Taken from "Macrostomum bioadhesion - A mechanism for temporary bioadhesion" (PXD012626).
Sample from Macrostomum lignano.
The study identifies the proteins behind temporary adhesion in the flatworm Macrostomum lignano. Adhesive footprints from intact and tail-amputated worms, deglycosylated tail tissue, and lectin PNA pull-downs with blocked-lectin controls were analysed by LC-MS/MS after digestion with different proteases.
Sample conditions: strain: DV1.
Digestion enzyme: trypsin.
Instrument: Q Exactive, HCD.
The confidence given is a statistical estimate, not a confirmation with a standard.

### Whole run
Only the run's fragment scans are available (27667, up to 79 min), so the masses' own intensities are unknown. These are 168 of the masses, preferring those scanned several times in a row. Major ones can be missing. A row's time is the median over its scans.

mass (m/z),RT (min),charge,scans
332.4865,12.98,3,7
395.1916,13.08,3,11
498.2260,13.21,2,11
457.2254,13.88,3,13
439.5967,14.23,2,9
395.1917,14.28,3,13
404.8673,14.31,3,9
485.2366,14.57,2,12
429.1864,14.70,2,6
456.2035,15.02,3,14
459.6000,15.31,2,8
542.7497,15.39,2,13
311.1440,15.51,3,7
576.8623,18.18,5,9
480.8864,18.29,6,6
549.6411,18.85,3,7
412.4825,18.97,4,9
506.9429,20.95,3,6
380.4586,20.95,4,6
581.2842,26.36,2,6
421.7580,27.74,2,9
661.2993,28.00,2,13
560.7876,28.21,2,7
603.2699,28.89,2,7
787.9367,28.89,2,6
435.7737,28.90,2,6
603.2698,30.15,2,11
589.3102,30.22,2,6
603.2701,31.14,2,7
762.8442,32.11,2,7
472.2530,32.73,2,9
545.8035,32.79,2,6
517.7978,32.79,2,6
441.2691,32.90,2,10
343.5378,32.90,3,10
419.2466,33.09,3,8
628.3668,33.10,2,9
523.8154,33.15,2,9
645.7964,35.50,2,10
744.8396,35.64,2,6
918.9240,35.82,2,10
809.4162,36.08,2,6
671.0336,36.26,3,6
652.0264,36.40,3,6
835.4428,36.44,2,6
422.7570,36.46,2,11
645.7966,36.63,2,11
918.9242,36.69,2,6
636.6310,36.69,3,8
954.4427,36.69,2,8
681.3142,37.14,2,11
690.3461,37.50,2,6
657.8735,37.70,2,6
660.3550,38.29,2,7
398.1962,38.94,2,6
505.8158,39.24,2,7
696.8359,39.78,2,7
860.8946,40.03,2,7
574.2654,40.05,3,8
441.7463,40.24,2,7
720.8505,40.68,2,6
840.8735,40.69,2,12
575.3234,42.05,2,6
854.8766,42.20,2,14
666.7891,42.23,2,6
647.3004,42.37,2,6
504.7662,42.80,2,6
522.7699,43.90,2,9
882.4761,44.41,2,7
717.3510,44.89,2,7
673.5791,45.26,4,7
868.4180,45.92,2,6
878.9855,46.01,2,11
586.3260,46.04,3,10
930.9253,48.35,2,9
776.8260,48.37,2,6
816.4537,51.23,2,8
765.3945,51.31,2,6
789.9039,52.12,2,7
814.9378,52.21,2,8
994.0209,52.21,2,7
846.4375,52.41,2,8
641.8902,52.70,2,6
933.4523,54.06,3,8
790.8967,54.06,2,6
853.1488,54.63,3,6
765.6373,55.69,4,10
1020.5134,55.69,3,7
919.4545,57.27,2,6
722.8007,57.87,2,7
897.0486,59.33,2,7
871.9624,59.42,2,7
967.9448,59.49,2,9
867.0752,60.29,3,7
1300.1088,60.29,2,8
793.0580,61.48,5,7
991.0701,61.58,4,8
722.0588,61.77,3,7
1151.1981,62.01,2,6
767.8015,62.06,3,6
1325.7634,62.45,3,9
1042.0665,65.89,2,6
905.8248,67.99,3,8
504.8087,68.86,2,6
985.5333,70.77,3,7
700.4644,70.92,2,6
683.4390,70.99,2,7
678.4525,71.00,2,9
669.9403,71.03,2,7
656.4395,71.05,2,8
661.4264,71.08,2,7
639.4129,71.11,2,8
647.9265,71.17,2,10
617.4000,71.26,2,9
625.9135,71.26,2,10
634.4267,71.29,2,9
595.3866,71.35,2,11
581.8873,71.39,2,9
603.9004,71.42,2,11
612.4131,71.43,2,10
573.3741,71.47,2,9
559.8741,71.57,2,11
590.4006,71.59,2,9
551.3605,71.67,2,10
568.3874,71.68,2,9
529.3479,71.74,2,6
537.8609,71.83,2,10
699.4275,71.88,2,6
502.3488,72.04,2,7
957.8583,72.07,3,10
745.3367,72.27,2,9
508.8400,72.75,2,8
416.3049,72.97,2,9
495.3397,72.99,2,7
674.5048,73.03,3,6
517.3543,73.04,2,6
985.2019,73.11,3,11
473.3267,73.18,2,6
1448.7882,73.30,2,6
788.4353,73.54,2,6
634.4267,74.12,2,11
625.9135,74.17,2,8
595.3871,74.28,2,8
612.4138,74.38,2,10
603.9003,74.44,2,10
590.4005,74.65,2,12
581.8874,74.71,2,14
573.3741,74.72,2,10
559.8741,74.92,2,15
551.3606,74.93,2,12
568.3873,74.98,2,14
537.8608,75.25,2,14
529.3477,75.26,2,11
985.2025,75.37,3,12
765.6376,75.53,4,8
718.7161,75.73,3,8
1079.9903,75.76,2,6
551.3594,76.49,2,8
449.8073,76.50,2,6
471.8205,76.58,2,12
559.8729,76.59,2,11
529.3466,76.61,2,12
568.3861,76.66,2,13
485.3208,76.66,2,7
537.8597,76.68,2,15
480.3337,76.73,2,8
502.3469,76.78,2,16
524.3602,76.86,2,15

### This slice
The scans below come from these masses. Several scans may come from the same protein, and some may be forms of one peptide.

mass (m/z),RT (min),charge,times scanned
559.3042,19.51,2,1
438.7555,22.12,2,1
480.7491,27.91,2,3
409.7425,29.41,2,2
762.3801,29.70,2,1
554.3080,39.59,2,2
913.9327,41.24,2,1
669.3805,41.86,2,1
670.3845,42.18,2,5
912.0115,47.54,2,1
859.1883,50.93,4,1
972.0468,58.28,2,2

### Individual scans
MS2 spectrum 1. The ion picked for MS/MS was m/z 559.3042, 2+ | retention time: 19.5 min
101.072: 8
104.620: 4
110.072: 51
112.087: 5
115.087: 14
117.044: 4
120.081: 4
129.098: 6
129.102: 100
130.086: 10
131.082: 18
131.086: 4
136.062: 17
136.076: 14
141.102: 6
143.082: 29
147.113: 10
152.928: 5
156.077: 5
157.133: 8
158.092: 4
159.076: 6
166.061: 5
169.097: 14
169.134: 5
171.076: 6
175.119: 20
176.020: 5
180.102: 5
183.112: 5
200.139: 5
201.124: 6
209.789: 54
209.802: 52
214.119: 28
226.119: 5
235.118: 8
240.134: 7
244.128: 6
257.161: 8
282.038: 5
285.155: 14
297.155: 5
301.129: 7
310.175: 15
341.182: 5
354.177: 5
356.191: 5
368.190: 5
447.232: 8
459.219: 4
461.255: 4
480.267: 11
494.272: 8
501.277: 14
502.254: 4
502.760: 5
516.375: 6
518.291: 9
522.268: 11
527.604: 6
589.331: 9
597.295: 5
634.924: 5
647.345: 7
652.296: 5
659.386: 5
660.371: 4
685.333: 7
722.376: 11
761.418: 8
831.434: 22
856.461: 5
Fragment assignments: 147.113 [y(1) +K] | 518.291 [y(6)] | 589.331 [y(7) +A] | 660.371 [y(8) +A] | 761.418 [y(9) +T] | 143.082 [b(2) +AA] | 214.119 [b(3) +A] | 285.155 [b(4) +A] | 356.191 [b(5) +A] | 129.102 [y(1)-H2O] | 130.086 [y(1)-NH3] | 200.139 [y(2)-H2O] | 201.124 [y(2)-NH3] | 115.087 [a(2)] | 257.161 [a(4)]
What it could be:
1. AAAAATAAASAAAK isolated at M+1 - high, 98%
Likely also present: SAKGDVLHYK, 2+, precursor 559.30. Ions: 159.076 [b(2)] | 310.175 [y(2)] | 447.232 [y(3)] | 459.219 [b(5)] | 659.386 [y(5)] | 831.434 [y(7)]

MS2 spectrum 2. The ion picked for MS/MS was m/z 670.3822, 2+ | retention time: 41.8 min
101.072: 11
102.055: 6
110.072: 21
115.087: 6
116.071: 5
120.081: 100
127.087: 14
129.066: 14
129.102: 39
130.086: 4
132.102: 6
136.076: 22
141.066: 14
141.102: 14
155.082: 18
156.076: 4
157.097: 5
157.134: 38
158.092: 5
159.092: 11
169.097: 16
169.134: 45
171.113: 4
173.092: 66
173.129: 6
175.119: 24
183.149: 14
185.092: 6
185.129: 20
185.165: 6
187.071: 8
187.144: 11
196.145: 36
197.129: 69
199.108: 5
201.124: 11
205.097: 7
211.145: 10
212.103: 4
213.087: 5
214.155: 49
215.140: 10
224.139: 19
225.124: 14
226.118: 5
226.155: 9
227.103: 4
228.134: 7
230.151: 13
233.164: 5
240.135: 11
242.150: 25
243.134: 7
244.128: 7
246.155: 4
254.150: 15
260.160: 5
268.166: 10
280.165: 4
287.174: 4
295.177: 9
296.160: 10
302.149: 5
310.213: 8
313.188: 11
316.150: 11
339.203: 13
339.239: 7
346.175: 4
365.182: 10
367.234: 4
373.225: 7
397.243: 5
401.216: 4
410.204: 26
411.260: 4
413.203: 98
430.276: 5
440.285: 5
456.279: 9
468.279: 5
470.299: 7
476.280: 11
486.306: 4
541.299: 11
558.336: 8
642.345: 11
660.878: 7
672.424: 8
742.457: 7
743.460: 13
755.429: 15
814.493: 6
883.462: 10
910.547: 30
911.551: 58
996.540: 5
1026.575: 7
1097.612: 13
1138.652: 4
Fragment assignments: 175.119 [y(1) +R] | 246.155 [y(2) +A] | 430.276 [y(4) +AL] | 558.336 [y(5) +Q] | 742.457 [y(7) +AL] | 910.547 [y(9) +PA] | 242.150 [b(2) +QL] | 313.188 [b(3) +A] | 158.092 [y(1)-NH3] | 224.139 [b(2)-H2O] | 225.124 [b(2)-NH3] | 295.177 [b(3)-H2O] | 296.160 [b(3)-NH3] | 410.204 [b(4)-H2O] | 101.072 [a(1)] | 214.155 [a(2)] | 743.460 [y(7) iso1] | 911.551 [y(9) iso1]
What it could be:
1. QLADPAALQALAR isolated at M+2 - high, 99%

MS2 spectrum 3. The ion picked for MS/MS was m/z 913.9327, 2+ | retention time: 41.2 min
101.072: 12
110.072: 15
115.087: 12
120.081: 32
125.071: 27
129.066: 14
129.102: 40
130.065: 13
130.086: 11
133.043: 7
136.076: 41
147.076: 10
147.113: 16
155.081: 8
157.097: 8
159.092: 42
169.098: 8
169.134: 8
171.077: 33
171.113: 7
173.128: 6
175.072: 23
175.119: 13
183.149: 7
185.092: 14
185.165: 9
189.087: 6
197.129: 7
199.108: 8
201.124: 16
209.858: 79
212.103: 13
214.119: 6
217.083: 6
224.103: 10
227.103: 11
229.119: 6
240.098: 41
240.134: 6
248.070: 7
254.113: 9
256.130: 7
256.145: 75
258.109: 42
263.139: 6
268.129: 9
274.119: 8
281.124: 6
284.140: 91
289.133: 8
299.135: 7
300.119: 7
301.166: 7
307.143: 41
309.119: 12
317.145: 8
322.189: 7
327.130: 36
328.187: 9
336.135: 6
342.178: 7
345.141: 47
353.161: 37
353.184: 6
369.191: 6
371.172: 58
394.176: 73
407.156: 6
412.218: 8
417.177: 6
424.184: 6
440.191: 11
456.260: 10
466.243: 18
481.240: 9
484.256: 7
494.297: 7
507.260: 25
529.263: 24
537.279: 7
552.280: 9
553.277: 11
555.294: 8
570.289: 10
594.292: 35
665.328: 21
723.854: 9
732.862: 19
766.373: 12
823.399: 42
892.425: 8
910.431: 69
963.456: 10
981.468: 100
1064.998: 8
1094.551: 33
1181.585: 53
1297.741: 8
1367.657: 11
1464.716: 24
Fragment assignments: 147.113 [y(1) +K] | 307.143 [y(2) +C(+57.02)] | 394.176 [y(3) +S] | 507.260 [y(4) +L] | 594.292 [y(5) +S] | 665.328 [y(6) +A] | 766.373 [y(7) +T] | 823.399 [y(8) +G] | 910.431 [y(9) +S] | 981.468 [y(10) +A] | 1094.551 [y(11) +I] | 1181.585 [y(12) +S] | 1367.657 [y(13) +W] | 1464.716 [y(14) +P] | 732.862 [y(14)²⁺] | 175.072 [b(2) +SS] | 129.102 [y(1)-H2O] | 130.086 [y(1)-NH3] | 289.133 [y(2)-H2O] | 892.425 [y(9)-H2O] | 963.456 [y(10)-H2O] | 723.854 [y(14)-H2O²⁺] | 258.109 [b(3)-H2O] | 345.141 [b(4)-H2O] | 147.076 [a(2)] | 157.097 [int(SP-CO)] | 171.077 [int(ST-H2O)] | 173.128 [int(SI-CO)] | 185.092 [int(SP)] | 189.087 [int(ST)] | 201.124 [int(SI)] | 248.070 [int(SC(+57.02))] | 256.145 [int(PW-CO)] | 274.119 [int(WS)] | 284.140 [int(PW)] | 317.145 [int(ASGT)] | 353.161 [int(SPW-H2O)] | 371.172 [int(SPW)] | 484.256 [int(PWSI)] | 555.294 [int(PWSIA)] | 133.043 [immonium C(cam)] | 159.092 [immonium W]
What it could be:
1. SSTSPWSIASGTASLSC(+57.02)K - high, 99%

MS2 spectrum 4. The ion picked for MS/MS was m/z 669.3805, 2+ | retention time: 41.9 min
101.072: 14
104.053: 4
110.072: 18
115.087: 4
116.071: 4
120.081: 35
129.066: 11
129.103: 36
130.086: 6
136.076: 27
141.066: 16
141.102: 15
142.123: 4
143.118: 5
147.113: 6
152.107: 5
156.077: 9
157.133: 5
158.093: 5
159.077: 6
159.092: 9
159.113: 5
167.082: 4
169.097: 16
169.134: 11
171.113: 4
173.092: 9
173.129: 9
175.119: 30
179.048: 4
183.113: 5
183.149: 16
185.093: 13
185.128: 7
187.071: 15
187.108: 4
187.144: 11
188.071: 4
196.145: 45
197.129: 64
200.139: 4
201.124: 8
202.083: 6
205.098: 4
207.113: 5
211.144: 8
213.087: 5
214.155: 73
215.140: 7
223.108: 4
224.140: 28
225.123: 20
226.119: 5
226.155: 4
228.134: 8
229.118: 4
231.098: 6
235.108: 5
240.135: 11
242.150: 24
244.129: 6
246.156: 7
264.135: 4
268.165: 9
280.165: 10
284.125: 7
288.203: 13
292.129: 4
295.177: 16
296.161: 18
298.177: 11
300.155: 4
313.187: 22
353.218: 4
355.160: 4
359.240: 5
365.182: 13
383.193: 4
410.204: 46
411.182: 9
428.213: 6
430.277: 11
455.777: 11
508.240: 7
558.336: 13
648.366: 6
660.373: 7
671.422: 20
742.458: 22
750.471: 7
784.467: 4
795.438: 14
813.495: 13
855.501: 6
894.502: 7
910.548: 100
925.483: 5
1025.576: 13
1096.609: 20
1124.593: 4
Fragment assignments: 175.119 [y(1) +R] | 246.156 [y(2) +A] | 359.240 [y(3) +L] | 430.277 [y(4) +A] | 558.336 [y(5) +Q] | 671.422 [y(6) +L] | 742.458 [y(7) +A] | 813.495 [y(8) +A] | 910.548 [y(9) +P] | 455.777 [y(9)²⁺] | 1025.576 [y(10) +D] | 1096.609 [y(11) +A] | 242.150 [b(2) +QL] | 313.187 [b(3) +A] | 428.213 [b(4) +D] | 158.093 [y(1)-NH3] | 224.140 [b(2)-H2O] | 225.123 [b(2)-NH3] | 295.177 [b(3)-H2O] | 296.161 [b(3)-NH3] | 410.204 [b(4)-H2O] | 508.240 [b(5)-NH3] | 101.072 [a(1)] | 214.155 [a(2)] | 660.373 [precursor-H2O²⁺] | 141.102 [int(PA-CO)] | 157.133 [int(LA-CO)] | 159.077 [int(AD-CO)] | 169.097 [int(PA)] | 185.093 [int(DP-CO)] | 185.128 [int(LA)] | 187.071 [int(AD)] | 213.087 [int(DP)] | 240.135 [int(PAA)] | 284.125 [int(ADP)] | 300.155 [int(LAD)] | 353.218 [int(PAAL)] | 355.160 [int(ADPA)]
What it could be:
1. QLADPAALQALAR - high, 99%

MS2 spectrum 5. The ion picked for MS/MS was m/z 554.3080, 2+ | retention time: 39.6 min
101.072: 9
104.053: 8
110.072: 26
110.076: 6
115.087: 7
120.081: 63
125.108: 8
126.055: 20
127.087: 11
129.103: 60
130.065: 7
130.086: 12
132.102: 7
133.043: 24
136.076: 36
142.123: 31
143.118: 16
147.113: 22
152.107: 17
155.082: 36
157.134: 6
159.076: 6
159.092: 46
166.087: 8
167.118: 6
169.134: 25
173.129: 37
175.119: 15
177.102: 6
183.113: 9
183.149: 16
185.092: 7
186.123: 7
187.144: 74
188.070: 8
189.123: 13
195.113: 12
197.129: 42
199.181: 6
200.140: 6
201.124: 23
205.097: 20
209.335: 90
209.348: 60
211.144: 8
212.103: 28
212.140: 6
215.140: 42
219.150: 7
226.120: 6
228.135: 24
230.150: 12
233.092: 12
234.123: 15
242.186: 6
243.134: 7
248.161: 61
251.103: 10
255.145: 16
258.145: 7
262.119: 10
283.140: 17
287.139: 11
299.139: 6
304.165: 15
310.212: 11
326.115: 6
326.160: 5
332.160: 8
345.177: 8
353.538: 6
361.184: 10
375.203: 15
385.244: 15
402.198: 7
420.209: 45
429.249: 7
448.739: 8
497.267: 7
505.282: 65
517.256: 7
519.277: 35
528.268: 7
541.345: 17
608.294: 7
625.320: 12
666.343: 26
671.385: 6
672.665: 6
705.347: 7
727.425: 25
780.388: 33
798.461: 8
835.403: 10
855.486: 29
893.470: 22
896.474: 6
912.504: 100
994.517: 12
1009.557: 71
Fragment assignments: 147.113 [y(1) +K] | 248.161 [y(2) +T] | 420.209 [y(4) +GD] | 519.277 [y(5) +V] | 666.343 [y(6) +F] | 780.388 [y(7) +N] | 893.470 [y(8) +L] | 994.517 [y(9) +T] | 215.140 [b(2) +LT] | 129.103 [y(1)-H2O] | 130.086 [y(1)-NH3] | 230.150 [y(2)-H2O] | 345.177 [y(3)-H2O] | 402.198 [y(4)-H2O] | 197.129 [b(2)-H2O] | 310.212 [b(3)-H2O] | 671.385 [b(6)-NH3] | 187.144 [a(2)] | 304.165 [int(FVG)] | 361.184 [int(NFV)] | 375.203 [int(LNF)] | 120.081 [immonium F]
What it could be:
1. LTLNFVGDTK - high, 99%

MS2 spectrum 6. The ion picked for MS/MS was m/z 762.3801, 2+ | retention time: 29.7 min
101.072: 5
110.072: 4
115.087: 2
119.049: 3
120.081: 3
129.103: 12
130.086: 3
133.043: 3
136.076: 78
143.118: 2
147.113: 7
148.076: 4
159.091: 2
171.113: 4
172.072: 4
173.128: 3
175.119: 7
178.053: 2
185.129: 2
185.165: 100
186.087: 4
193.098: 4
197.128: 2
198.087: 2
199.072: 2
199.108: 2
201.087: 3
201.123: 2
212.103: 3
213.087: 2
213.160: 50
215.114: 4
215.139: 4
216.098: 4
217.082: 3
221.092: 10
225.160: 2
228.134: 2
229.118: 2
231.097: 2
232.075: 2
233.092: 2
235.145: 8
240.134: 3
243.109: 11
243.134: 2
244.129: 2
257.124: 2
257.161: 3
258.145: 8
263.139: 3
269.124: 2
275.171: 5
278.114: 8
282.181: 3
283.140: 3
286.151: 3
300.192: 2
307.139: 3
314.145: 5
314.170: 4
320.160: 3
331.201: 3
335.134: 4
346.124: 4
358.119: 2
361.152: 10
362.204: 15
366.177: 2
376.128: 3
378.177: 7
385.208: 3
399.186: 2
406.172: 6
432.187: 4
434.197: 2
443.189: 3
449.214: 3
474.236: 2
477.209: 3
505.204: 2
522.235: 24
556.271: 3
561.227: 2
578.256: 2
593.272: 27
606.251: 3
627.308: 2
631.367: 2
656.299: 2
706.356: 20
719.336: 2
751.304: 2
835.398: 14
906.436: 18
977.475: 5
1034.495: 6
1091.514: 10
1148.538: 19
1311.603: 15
Fragment assignments: 147.113 [y(1) +K] | 275.171 [y(2) +Q] | 362.204 [y(3) +S] | 522.235 [y(4) +C(+57.02)] | 593.272 [y(5) +A] | 706.356 [y(6) +L] | 835.398 [y(7) +E] | 906.436 [y(8) +A] | 977.475 [y(9) +A] | 1034.495 [y(10) +G] | 1091.514 [y(11) +G] | 1148.538 [y(12) +G] | 1311.603 [y(13) +Y] | 656.299 [y(13)²⁺] | 213.160 [b(2) +IV] | 129.103 [y(1)-H2O] | 130.086 [y(1)-NH3] | 257.161 [y(2)-H2O] | 258.145 [y(2)-NH3] | 505.204 [y(4)-NH3] | 185.165 [a(2)] | 172.072 [int(GGG)] | 185.129 [int(LA)] | 186.087 [int(GGA)] | 193.098 [int(YG-CO)] | 198.087 [int(SQ-H2O)] | 201.087 [int(AE)] | 215.139 [int(EL-CO)] | 216.098 [int(SQ)] | 221.092 [int(YG)] | 232.075 [int(AC(+57.02))] | 235.145 [int(VY-CO)] | 243.109 [int(GGGA)] | 243.134 [int(EL)] | 257.124 [int(GGAA)] | 263.139 [int(VY)] | 278.114 [int(YGG)] | 314.170 [int(AEL)] | 320.160 [int(VYG)] | 335.134 [int(YGGG)] | 358.119 [int(C(+57.02)SQ-H2O)] | 376.128 [int(C(+57.02)SQ)] | 385.208 [int(AAEL)] | 101.072 [immonium Q] | 133.043 [immonium C(cam)] | 136.076 [immonium Y]
What it could be:
1. IVYGGGAAELAC(+57.02)SQK - high, 99%

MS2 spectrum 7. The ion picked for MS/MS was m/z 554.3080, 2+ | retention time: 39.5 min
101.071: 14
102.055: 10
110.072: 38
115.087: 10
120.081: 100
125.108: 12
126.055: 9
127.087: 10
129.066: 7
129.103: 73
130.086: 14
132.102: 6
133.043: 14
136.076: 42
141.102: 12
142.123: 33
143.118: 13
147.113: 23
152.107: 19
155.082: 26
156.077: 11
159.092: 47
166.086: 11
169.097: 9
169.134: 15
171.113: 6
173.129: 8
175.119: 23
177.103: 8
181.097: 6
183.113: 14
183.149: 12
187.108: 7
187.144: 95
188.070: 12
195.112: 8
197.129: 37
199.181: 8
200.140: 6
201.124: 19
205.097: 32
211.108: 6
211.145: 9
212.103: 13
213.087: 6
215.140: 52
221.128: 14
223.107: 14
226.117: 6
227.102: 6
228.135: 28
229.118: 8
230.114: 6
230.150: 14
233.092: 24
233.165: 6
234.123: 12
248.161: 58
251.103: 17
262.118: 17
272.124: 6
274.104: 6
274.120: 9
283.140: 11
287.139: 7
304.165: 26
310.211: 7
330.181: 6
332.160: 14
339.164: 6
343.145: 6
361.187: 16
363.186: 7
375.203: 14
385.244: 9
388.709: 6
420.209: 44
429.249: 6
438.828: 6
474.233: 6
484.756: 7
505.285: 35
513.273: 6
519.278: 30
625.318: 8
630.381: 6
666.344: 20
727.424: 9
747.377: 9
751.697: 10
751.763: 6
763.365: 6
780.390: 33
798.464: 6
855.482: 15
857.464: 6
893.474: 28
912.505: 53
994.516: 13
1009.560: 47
Same precursor as scan 5 and at about the same time. The peaks in common include scan 5's y(1), y(2), y(4), y(5), y(6), y(7), y(8) and y(9).
Fragment assignments: 147.113 [y(1) +K] | 248.161 [y(2) +T] | 363.186 [y(3) +D] | 420.209 [y(4) +G] | 519.278 [y(5) +V] | 666.344 [y(6) +F] | 780.390 [y(7) +N] | 893.474 [y(8) +L] | 994.516 [y(9) +T] | 215.140 [b(2) +LT] | 129.103 [y(1)-H2O] | 130.086 [y(1)-NH3] | 230.150 [y(2)-H2O] | 763.365 [y(7)-NH3] | 197.129 [b(2)-H2O] | 310.211 [b(3)-H2O] | 187.144 [a(2)] | 272.124 [int(VGD)] | 274.104 [int(GDT)] | 304.165 [int(FVG)] | 361.187 [int(NFV)] | 375.203 [int(LNF)] | 120.081 [immonium F]
What it could be:
1. LTLNFVGDTK - high, 99%

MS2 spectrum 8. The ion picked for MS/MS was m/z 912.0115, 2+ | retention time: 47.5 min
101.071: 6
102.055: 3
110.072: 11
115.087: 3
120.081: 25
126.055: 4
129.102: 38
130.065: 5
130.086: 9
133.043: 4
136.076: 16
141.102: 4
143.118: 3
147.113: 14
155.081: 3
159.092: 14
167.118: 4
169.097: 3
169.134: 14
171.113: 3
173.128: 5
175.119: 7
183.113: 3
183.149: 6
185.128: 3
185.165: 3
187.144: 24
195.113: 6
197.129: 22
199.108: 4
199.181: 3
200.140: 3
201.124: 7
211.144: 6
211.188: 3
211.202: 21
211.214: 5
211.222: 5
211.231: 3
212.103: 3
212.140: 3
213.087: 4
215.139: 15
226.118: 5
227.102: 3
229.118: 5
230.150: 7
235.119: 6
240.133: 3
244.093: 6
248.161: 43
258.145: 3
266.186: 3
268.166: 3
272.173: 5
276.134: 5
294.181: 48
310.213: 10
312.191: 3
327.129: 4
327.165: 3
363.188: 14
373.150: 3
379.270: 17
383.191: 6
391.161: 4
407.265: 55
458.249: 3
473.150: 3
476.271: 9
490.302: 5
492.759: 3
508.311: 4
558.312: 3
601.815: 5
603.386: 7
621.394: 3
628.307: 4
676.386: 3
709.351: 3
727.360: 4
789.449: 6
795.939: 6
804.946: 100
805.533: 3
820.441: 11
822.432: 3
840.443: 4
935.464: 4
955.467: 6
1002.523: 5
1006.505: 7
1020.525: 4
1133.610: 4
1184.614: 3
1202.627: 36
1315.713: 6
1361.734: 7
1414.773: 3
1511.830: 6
Fragment assignments: 147.113 [y(1) +K] | 248.161 [y(2) +T] | 363.188 [y(3) +D] | 476.271 [y(4) +I] | 676.386 [y(6) +SI] | 820.441 [y(8) +GS] | 935.464 [y(9) +D] | 1006.505 [y(10) +A] | 1202.627 [y(12) +PV] | 601.815 [y(12)²⁺] | 1315.713 [y(13) +L] | 1414.773 [y(14) +V] | 1511.830 [y(15) +P] | 804.946 [y(16)²⁺ +P] | 215.139 [b(2) +TL] | 312.191 [b(3) +P] | 508.311 [b(5) +PV] | 621.394 [b(6) +L] | 129.102 [y(1)-H2O] | 130.086 [y(1)-NH3] | 230.150 [y(2)-H2O] | 1184.614 [y(12)-H2O] | 795.939 [y(16)-H2O²⁺] | 197.129 [b(2)-H2O] | 294.181 [b(3)-H2O] | 490.302 [b(5)-H2O] | 603.386 [b(6)-H2O] | 187.144 [a(2)] | 143.118 [int(VA-CO)] | 167.118 [int(PP-CO)] | 171.113 [int(VA)] | 173.128 [int(SI-CO)] | 183.113 [int(SI-H2O)] | 183.149 [int(LP-CO)] | 195.113 [int(PP)] | 201.124 [int(SI)] | 211.144 [int(LP)] | 229.118 [int(ID)] | 244.093 [int(ADG)] | 268.166 [int(PVA)] | 310.213 [int(PVL)] | 383.191 [int(PVAD)] | 407.265 [int(LPPV)]
What it could be:
1. TLPPVLPVADGSSIIDTK - high, 99%

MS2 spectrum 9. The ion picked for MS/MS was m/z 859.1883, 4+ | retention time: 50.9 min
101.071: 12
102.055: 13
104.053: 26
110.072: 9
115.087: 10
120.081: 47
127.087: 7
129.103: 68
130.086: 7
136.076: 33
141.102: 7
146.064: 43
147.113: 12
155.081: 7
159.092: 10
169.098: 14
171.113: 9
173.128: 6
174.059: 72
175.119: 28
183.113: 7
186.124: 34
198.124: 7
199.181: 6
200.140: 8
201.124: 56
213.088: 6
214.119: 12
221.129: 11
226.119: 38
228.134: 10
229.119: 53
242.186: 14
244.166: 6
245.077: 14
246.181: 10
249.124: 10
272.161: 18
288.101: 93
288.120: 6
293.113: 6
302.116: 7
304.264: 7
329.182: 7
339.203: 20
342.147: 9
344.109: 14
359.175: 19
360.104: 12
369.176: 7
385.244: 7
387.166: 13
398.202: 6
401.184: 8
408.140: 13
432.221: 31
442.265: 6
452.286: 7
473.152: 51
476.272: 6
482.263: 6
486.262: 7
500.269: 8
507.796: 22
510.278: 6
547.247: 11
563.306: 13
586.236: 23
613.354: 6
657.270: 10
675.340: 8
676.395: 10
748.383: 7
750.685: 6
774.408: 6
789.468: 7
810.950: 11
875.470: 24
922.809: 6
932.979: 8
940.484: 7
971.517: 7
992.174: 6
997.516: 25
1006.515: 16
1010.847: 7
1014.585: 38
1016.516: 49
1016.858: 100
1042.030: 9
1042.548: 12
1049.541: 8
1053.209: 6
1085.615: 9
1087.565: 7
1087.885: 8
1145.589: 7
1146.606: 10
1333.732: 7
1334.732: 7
Fragment assignments: 175.119 [y(1) +R] | 432.221 [y(3) +QE] | 547.247 [y(4) +D] | 675.340 [y(5) +K] | 774.408 [y(6) +V] | 810.950 [y(13)²⁺] | 875.470 [y(14)²⁺ +E] | 932.979 [y(15)²⁺ +D] | 1006.515 [y(16)²⁺ +F] | 1042.030 [y(17)²⁺ +A] | 997.516 [y(25)³⁺] | 1016.516 [y(26)³⁺ +G] | 1049.541 [y(27)³⁺ +V] | 1087.565 [y(28)³⁺ +N] | 174.059 [b(1) +(+42.01)-M] | 288.101 [b(2) +N] | 387.166 [b(3) +V] | 1146.606 [y(19)-H2O²⁺] | 146.064 [a(1)] | 359.175 [a(3)] | 408.140 [int(DEY)] | 101.071 [immonium Q] | 102.055 [immonium E] | 104.053 [immonium M] | 120.081 [immonium F] | 136.076 [immonium Y] | 1016.858 [y(26)³⁺ iso1]
What it could be:
1. (+42.01)-MNVGPQARPMNLAFDEYGRPFIIVKDQER - fairly high, 90%
Likely also present: VETGILKPGM(+15.99)VVTFAPQILSTEVK, 3+, precursor 858.48. Ions: 147.113 [y(1)] | 229.119 [b(2)] | 246.181 [y(2)] | 476.272 [y(4)] | 500.269 [b(5)] | 563.306 [y(5)] | 613.354 [b(6)] | 789.468 [y(7)] | 1014.585 [y(9)] | 1085.615 [y(10)] | 1333.732 [y(12)]

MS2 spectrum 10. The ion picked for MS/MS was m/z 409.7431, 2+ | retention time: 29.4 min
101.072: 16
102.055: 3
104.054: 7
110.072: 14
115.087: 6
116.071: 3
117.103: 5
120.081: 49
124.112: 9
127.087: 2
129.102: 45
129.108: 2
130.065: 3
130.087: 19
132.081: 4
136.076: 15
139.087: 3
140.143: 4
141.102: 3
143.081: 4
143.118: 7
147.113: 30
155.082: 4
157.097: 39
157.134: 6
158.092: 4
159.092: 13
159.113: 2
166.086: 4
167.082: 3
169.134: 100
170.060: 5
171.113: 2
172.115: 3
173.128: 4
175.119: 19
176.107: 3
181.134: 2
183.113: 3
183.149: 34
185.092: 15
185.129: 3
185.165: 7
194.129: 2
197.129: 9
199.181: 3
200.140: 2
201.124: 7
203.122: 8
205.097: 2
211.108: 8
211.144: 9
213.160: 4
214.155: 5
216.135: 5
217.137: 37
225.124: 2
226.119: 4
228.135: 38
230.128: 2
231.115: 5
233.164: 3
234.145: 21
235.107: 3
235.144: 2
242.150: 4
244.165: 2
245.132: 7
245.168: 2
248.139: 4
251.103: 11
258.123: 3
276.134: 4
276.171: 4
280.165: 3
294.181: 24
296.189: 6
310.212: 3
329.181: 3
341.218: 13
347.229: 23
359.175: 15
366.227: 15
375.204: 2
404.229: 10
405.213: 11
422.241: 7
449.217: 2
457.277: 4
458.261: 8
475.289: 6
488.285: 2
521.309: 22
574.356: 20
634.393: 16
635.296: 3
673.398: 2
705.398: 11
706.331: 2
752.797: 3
Fragment assignments: 147.113 [y(1) +K] | 234.145 [y(2) +S] | 347.229 [y(3) +L] | 475.289 [y(4) +Q] | 574.356 [y(5) +V] | 705.398 [y(6) +M] | 245.132 [b(2) +LM] | 129.102 [y(1)-H2O] | 130.087 [y(1)-NH3] | 216.135 [y(2)-H2O] | 457.277 [y(4)-H2O] | 458.261 [y(4)-NH3] | 217.137 [a(2)] | 329.181 [int(QLS)] | 341.218 [int(VQL)] | 359.175 [int(MVQ)] | 101.072 [immonium Q] | 104.054 [immonium M]
What it could be:
1. LMVQLSK - high, 98%

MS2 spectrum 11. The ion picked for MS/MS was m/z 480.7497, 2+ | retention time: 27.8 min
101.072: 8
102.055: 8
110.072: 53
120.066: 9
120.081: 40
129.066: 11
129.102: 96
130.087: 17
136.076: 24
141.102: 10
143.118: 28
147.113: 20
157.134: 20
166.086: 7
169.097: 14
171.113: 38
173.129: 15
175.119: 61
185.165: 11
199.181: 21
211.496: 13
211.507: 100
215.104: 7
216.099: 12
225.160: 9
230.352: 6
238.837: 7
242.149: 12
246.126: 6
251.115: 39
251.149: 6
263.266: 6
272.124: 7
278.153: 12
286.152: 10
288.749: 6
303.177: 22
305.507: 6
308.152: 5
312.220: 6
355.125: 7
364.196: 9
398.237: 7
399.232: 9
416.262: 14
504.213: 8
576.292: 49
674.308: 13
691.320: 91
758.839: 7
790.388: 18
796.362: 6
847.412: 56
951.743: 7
Fragment assignments: 175.119 [y(1) +R] | 303.177 [y(2) +Q] | 416.262 [y(3) +L] | 576.292 [y(4) +C(+57.02)] | 691.320 [y(5) +D] | 790.388 [y(6) +V] | 847.412 [y(7) +G] | 171.113 [b(2) +LG] | 286.152 [y(2)-NH3] | 399.232 [y(3)-NH3] | 143.118 [a(2)] | 272.124 [int(GVD)] | 101.072 [immonium Q]
What it could be:
1. LGVDC(+57.02)LQR - high, 99%

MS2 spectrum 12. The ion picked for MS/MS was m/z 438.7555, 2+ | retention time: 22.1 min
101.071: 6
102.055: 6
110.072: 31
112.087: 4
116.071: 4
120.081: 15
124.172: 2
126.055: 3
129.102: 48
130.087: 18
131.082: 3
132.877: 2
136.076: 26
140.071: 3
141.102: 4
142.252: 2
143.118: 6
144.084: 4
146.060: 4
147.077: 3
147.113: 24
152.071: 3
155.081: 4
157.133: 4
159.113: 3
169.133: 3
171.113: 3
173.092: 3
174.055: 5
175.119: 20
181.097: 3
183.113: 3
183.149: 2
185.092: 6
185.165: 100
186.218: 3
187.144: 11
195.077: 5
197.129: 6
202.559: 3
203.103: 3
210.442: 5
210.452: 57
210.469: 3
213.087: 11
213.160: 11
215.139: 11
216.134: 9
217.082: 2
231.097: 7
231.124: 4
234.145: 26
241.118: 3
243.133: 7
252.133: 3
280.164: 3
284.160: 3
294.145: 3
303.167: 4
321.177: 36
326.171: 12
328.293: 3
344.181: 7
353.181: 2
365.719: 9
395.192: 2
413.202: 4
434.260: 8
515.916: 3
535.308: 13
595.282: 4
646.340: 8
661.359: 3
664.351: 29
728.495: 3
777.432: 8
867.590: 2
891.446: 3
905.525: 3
Fragment assignments: 147.113 [y(1) +K] | 234.145 [y(2) +S] | 321.177 [y(3) +S] | 434.260 [y(4) +L] | 535.308 [y(5) +T] | 664.351 [y(6) +E] | 777.432 [y(7) +I] | 213.160 [b(2) +VI] | 129.102 [y(1)-H2O] | 130.087 [y(1)-NH3] | 216.134 [y(2)-H2O] | 303.167 [y(3)-H2O] | 646.340 [y(6)-H2O] | 185.165 [a(2)] | 326.171 [int(IET-H2O)] | 344.181 [int(IET)] | 102.055 [immonium E]
What it could be:
1. VIETLSSK - high, 99%

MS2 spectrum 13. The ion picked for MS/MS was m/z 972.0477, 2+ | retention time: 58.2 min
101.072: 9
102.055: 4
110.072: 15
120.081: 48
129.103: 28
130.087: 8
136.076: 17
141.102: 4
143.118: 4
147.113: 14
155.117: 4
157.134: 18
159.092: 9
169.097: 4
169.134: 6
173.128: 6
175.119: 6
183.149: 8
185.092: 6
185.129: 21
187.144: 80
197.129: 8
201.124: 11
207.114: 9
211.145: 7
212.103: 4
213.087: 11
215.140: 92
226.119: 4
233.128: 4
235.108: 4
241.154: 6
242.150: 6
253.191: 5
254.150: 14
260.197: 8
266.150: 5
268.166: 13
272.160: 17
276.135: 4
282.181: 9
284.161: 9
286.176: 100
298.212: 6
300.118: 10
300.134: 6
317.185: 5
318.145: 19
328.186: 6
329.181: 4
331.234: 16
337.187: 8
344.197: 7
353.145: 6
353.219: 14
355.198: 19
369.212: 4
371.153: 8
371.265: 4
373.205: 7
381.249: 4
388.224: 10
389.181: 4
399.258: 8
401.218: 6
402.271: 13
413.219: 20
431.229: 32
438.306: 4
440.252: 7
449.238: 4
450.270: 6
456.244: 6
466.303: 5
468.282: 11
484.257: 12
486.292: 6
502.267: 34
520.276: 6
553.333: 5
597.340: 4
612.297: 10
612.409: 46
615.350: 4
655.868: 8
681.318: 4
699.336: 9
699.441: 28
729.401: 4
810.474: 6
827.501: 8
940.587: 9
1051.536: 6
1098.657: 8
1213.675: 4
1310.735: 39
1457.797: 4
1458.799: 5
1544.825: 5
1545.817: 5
Fragment assignments: 147.113 [y(1) +K] | 260.197 [y(2) +L] | 331.234 [y(3) +A] | 402.271 [y(4) +A] | 612.409 [y(6) +PL] | 699.441 [y(7) +S] | 827.501 [y(8) +Q] | 940.587 [y(9) +L] | 1098.657 [y(11) +SA] | 1213.675 [y(12) +D] | 1310.735 [y(13) +P] | 655.868 [y(13)²⁺] | 1457.797 [y(14) +F] | 729.401 [y(14)²⁺] | 1544.825 [y(15) +S] | 215.140 [b(2) +TL] | 286.176 [b(3) +A] | 399.258 [b(4) +L] | 486.292 [b(5) +S] | 129.103 [y(1)-H2O] | 130.087 [y(1)-NH3] | 810.474 [y(8)-NH3] | 197.129 [b(2)-H2O] | 268.166 [b(3)-H2O] | 381.249 [b(4)-H2O] | 468.282 [b(5)-H2O] | 615.350 [b(6)-H2O] | 187.144 [a(2)] | 371.265 [a(4)] | 157.134 [int(LA-CO)] | 173.128 [int(LS-CO)] | 183.149 [int(PL-CO)] | 185.092 [int(SP)] | 185.129 [int(LA)] | 201.124 [int(LS)] | 207.114 [int(SF-CO)] | 211.145 [int(PL)] | 213.087 [int(PD)] | 235.108 [int(SF)] | 242.150 [int(LQ)] | 254.150 [int(ALS-H2O)] | 272.160 [int(ALS)] | 282.181 [int(PLA)] | 298.212 [int(LAL)] | 300.118 [int(PDS)] | 329.181 [int(LQS)] | 353.219 [int(PLAA)] | 369.212 [int(SPLA)] | 466.303 [int(PLAAL)] | 612.297 [int(PDSALQ)] | 101.072 [immonium Q] | 120.081 [immonium F] | 1458.799 [y(14) iso1] | 1545.817 [y(15) iso1]
What it could be:
1. TLALSFPDSALQSPLAALK - high, 99%

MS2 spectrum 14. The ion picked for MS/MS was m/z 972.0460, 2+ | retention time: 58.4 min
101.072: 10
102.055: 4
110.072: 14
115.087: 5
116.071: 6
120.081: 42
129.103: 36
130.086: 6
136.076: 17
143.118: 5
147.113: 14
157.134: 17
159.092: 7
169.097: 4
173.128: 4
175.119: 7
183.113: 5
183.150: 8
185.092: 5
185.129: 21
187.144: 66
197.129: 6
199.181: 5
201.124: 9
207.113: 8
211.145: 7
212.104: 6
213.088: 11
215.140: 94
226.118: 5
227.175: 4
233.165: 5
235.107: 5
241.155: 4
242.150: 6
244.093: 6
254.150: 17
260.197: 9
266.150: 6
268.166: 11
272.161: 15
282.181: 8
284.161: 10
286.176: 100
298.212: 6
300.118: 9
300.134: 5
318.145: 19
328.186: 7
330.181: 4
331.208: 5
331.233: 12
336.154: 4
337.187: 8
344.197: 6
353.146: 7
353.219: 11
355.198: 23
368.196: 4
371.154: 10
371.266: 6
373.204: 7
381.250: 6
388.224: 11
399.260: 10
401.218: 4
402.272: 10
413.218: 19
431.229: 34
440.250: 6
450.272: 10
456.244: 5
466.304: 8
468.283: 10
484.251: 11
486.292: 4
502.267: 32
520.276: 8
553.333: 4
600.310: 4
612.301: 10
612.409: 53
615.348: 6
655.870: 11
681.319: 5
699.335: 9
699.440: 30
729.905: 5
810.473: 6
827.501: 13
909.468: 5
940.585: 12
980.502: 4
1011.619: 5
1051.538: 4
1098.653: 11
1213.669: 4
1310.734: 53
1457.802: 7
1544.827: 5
The same precursor as scan 13 and at about the same time. The peaks in common include scan 13's y(8), y(9), y(11), y(12), y(13), y(13)²⁺, y(14) and y(15).
Fragment assignments: 147.113 [y(1) +K] | 260.197 [y(2) +L] | 331.233 [y(3) +A] | 402.272 [y(4) +A] | 612.409 [y(6) +PL] | 699.440 [y(7) +S] | 827.501 [y(8) +Q] | 940.585 [y(9) +L] | 1011.619 [y(10) +A] | 1098.653 [y(11) +S] | 1213.669 [y(12) +D] | 1310.734 [y(13) +P] | 655.870 [y(13)²⁺] | 1457.802 [y(14) +F] | 1544.827 [y(15) +S] | 215.140 [b(2) +TL] | 286.176 [b(3) +A] | 399.260 [b(4) +L] | 486.292 [b(5) +S] | 129.103 [y(1)-H2O] | 130.086 [y(1)-NH3] | 810.473 [y(8)-NH3] | 197.129 [b(2)-H2O] | 268.166 [b(3)-H2O] | 381.250 [b(4)-H2O] | 468.283 [b(5)-H2O] | 615.348 [b(6)-H2O] | 187.144 [a(2)] | 371.266 [a(4)] | 157.134 [int(LA-CO)] | 173.128 [int(LS-CO)] | 183.113 [int(LS-H2O)] | 183.150 [int(PL-CO)] | 185.092 [int(SP)] | 185.129 [int(LA)] | 201.124 [int(LS)] | 207.113 [int(SF-CO)] | 211.145 [int(PL)] | 213.088 [int(PD)] | 235.107 [int(SF)] | 242.150 [int(LQ)] | 254.150 [int(ALS-H2O)] | 272.161 [int(ALS)] | 282.181 [int(PLA)] | 298.212 [int(LAL)] | 300.118 [int(PDS)] | 353.219 [int(PLAA)] | 371.154 [int(PDSA)] | 466.304 [int(PLAAL)] | 612.301 [int(PDSALQ)] | 101.072 [immonium Q] | 120.081 [immonium F]
What it could be:
1. TLALSFPDSALQSPLAALK - high, 99%

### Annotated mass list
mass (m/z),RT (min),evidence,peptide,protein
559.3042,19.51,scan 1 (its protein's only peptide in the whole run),AAAAATAAASAAAK isolated at M+1,Signal recognition particle 14 kDa protein (A0A267E2N1) (rests on one peptide)
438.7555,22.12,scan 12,VIETLSSK,T-complex protein 1 subunit epsilon (A0A1I8GG38)
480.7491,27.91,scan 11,LGVDC(+57.02)LQR,T-complex protein 1 subunit epsilon (A0A1I8GG38)
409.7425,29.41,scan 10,LMVQLSK,T-complex protein 1 subunit epsilon (A0A1I8GG38)
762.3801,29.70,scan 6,IVYGGGAAELAC(+57.02)SQK,T-complex protein 1 subunit epsilon (A0A1I8GG38)
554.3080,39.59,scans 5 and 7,LTLNFVGDTK,Plus3 domain-containing protein (A0A1I8HIQ4)
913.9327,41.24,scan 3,SSTSPWSIASGTASLSC(+57.02)K,Plus3 domain-containing protein (A0A1I8HIQ4)
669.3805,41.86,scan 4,QLADPAALQALAR,Pyr_redox_2 domain-containing protein (A0A267GKN1)
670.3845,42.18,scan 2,QLADPAALQALAR isolated at M+2,Pyr_redox_2 domain-containing protein (A0A267GKN1)
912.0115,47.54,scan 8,TLPPVLPVADGSSIIDTK,Plus3 domain-containing protein (A0A1I8HIQ4)
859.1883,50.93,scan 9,(+42.01)-MNVGPQARPMNLAFDEYGRPFIIVKDQER,T-complex protein 1 subunit epsilon (A0A1I8GG38)
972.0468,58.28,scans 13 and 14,TLALSFPDSALQSPLAALK,Plus3 domain-containing protein (A0A1I8HIQ4)

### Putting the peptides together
- Scans 3, 5, 7, 8, 13 and 14: 4 peptides of Plus3 domain-containing protein (A0A1I8HIQ4). These scans cover residues 534-551 and 563-609 of its 1404 residues.
- Scans 6, 9, 10, 11 and 12: 5 peptides of T-complex protein 1 subunit epsilon (A0A1I8GG38). These scans cover residues 1-29, 95-101, 423-437, 495-502 and 512-519 of its 553 residues.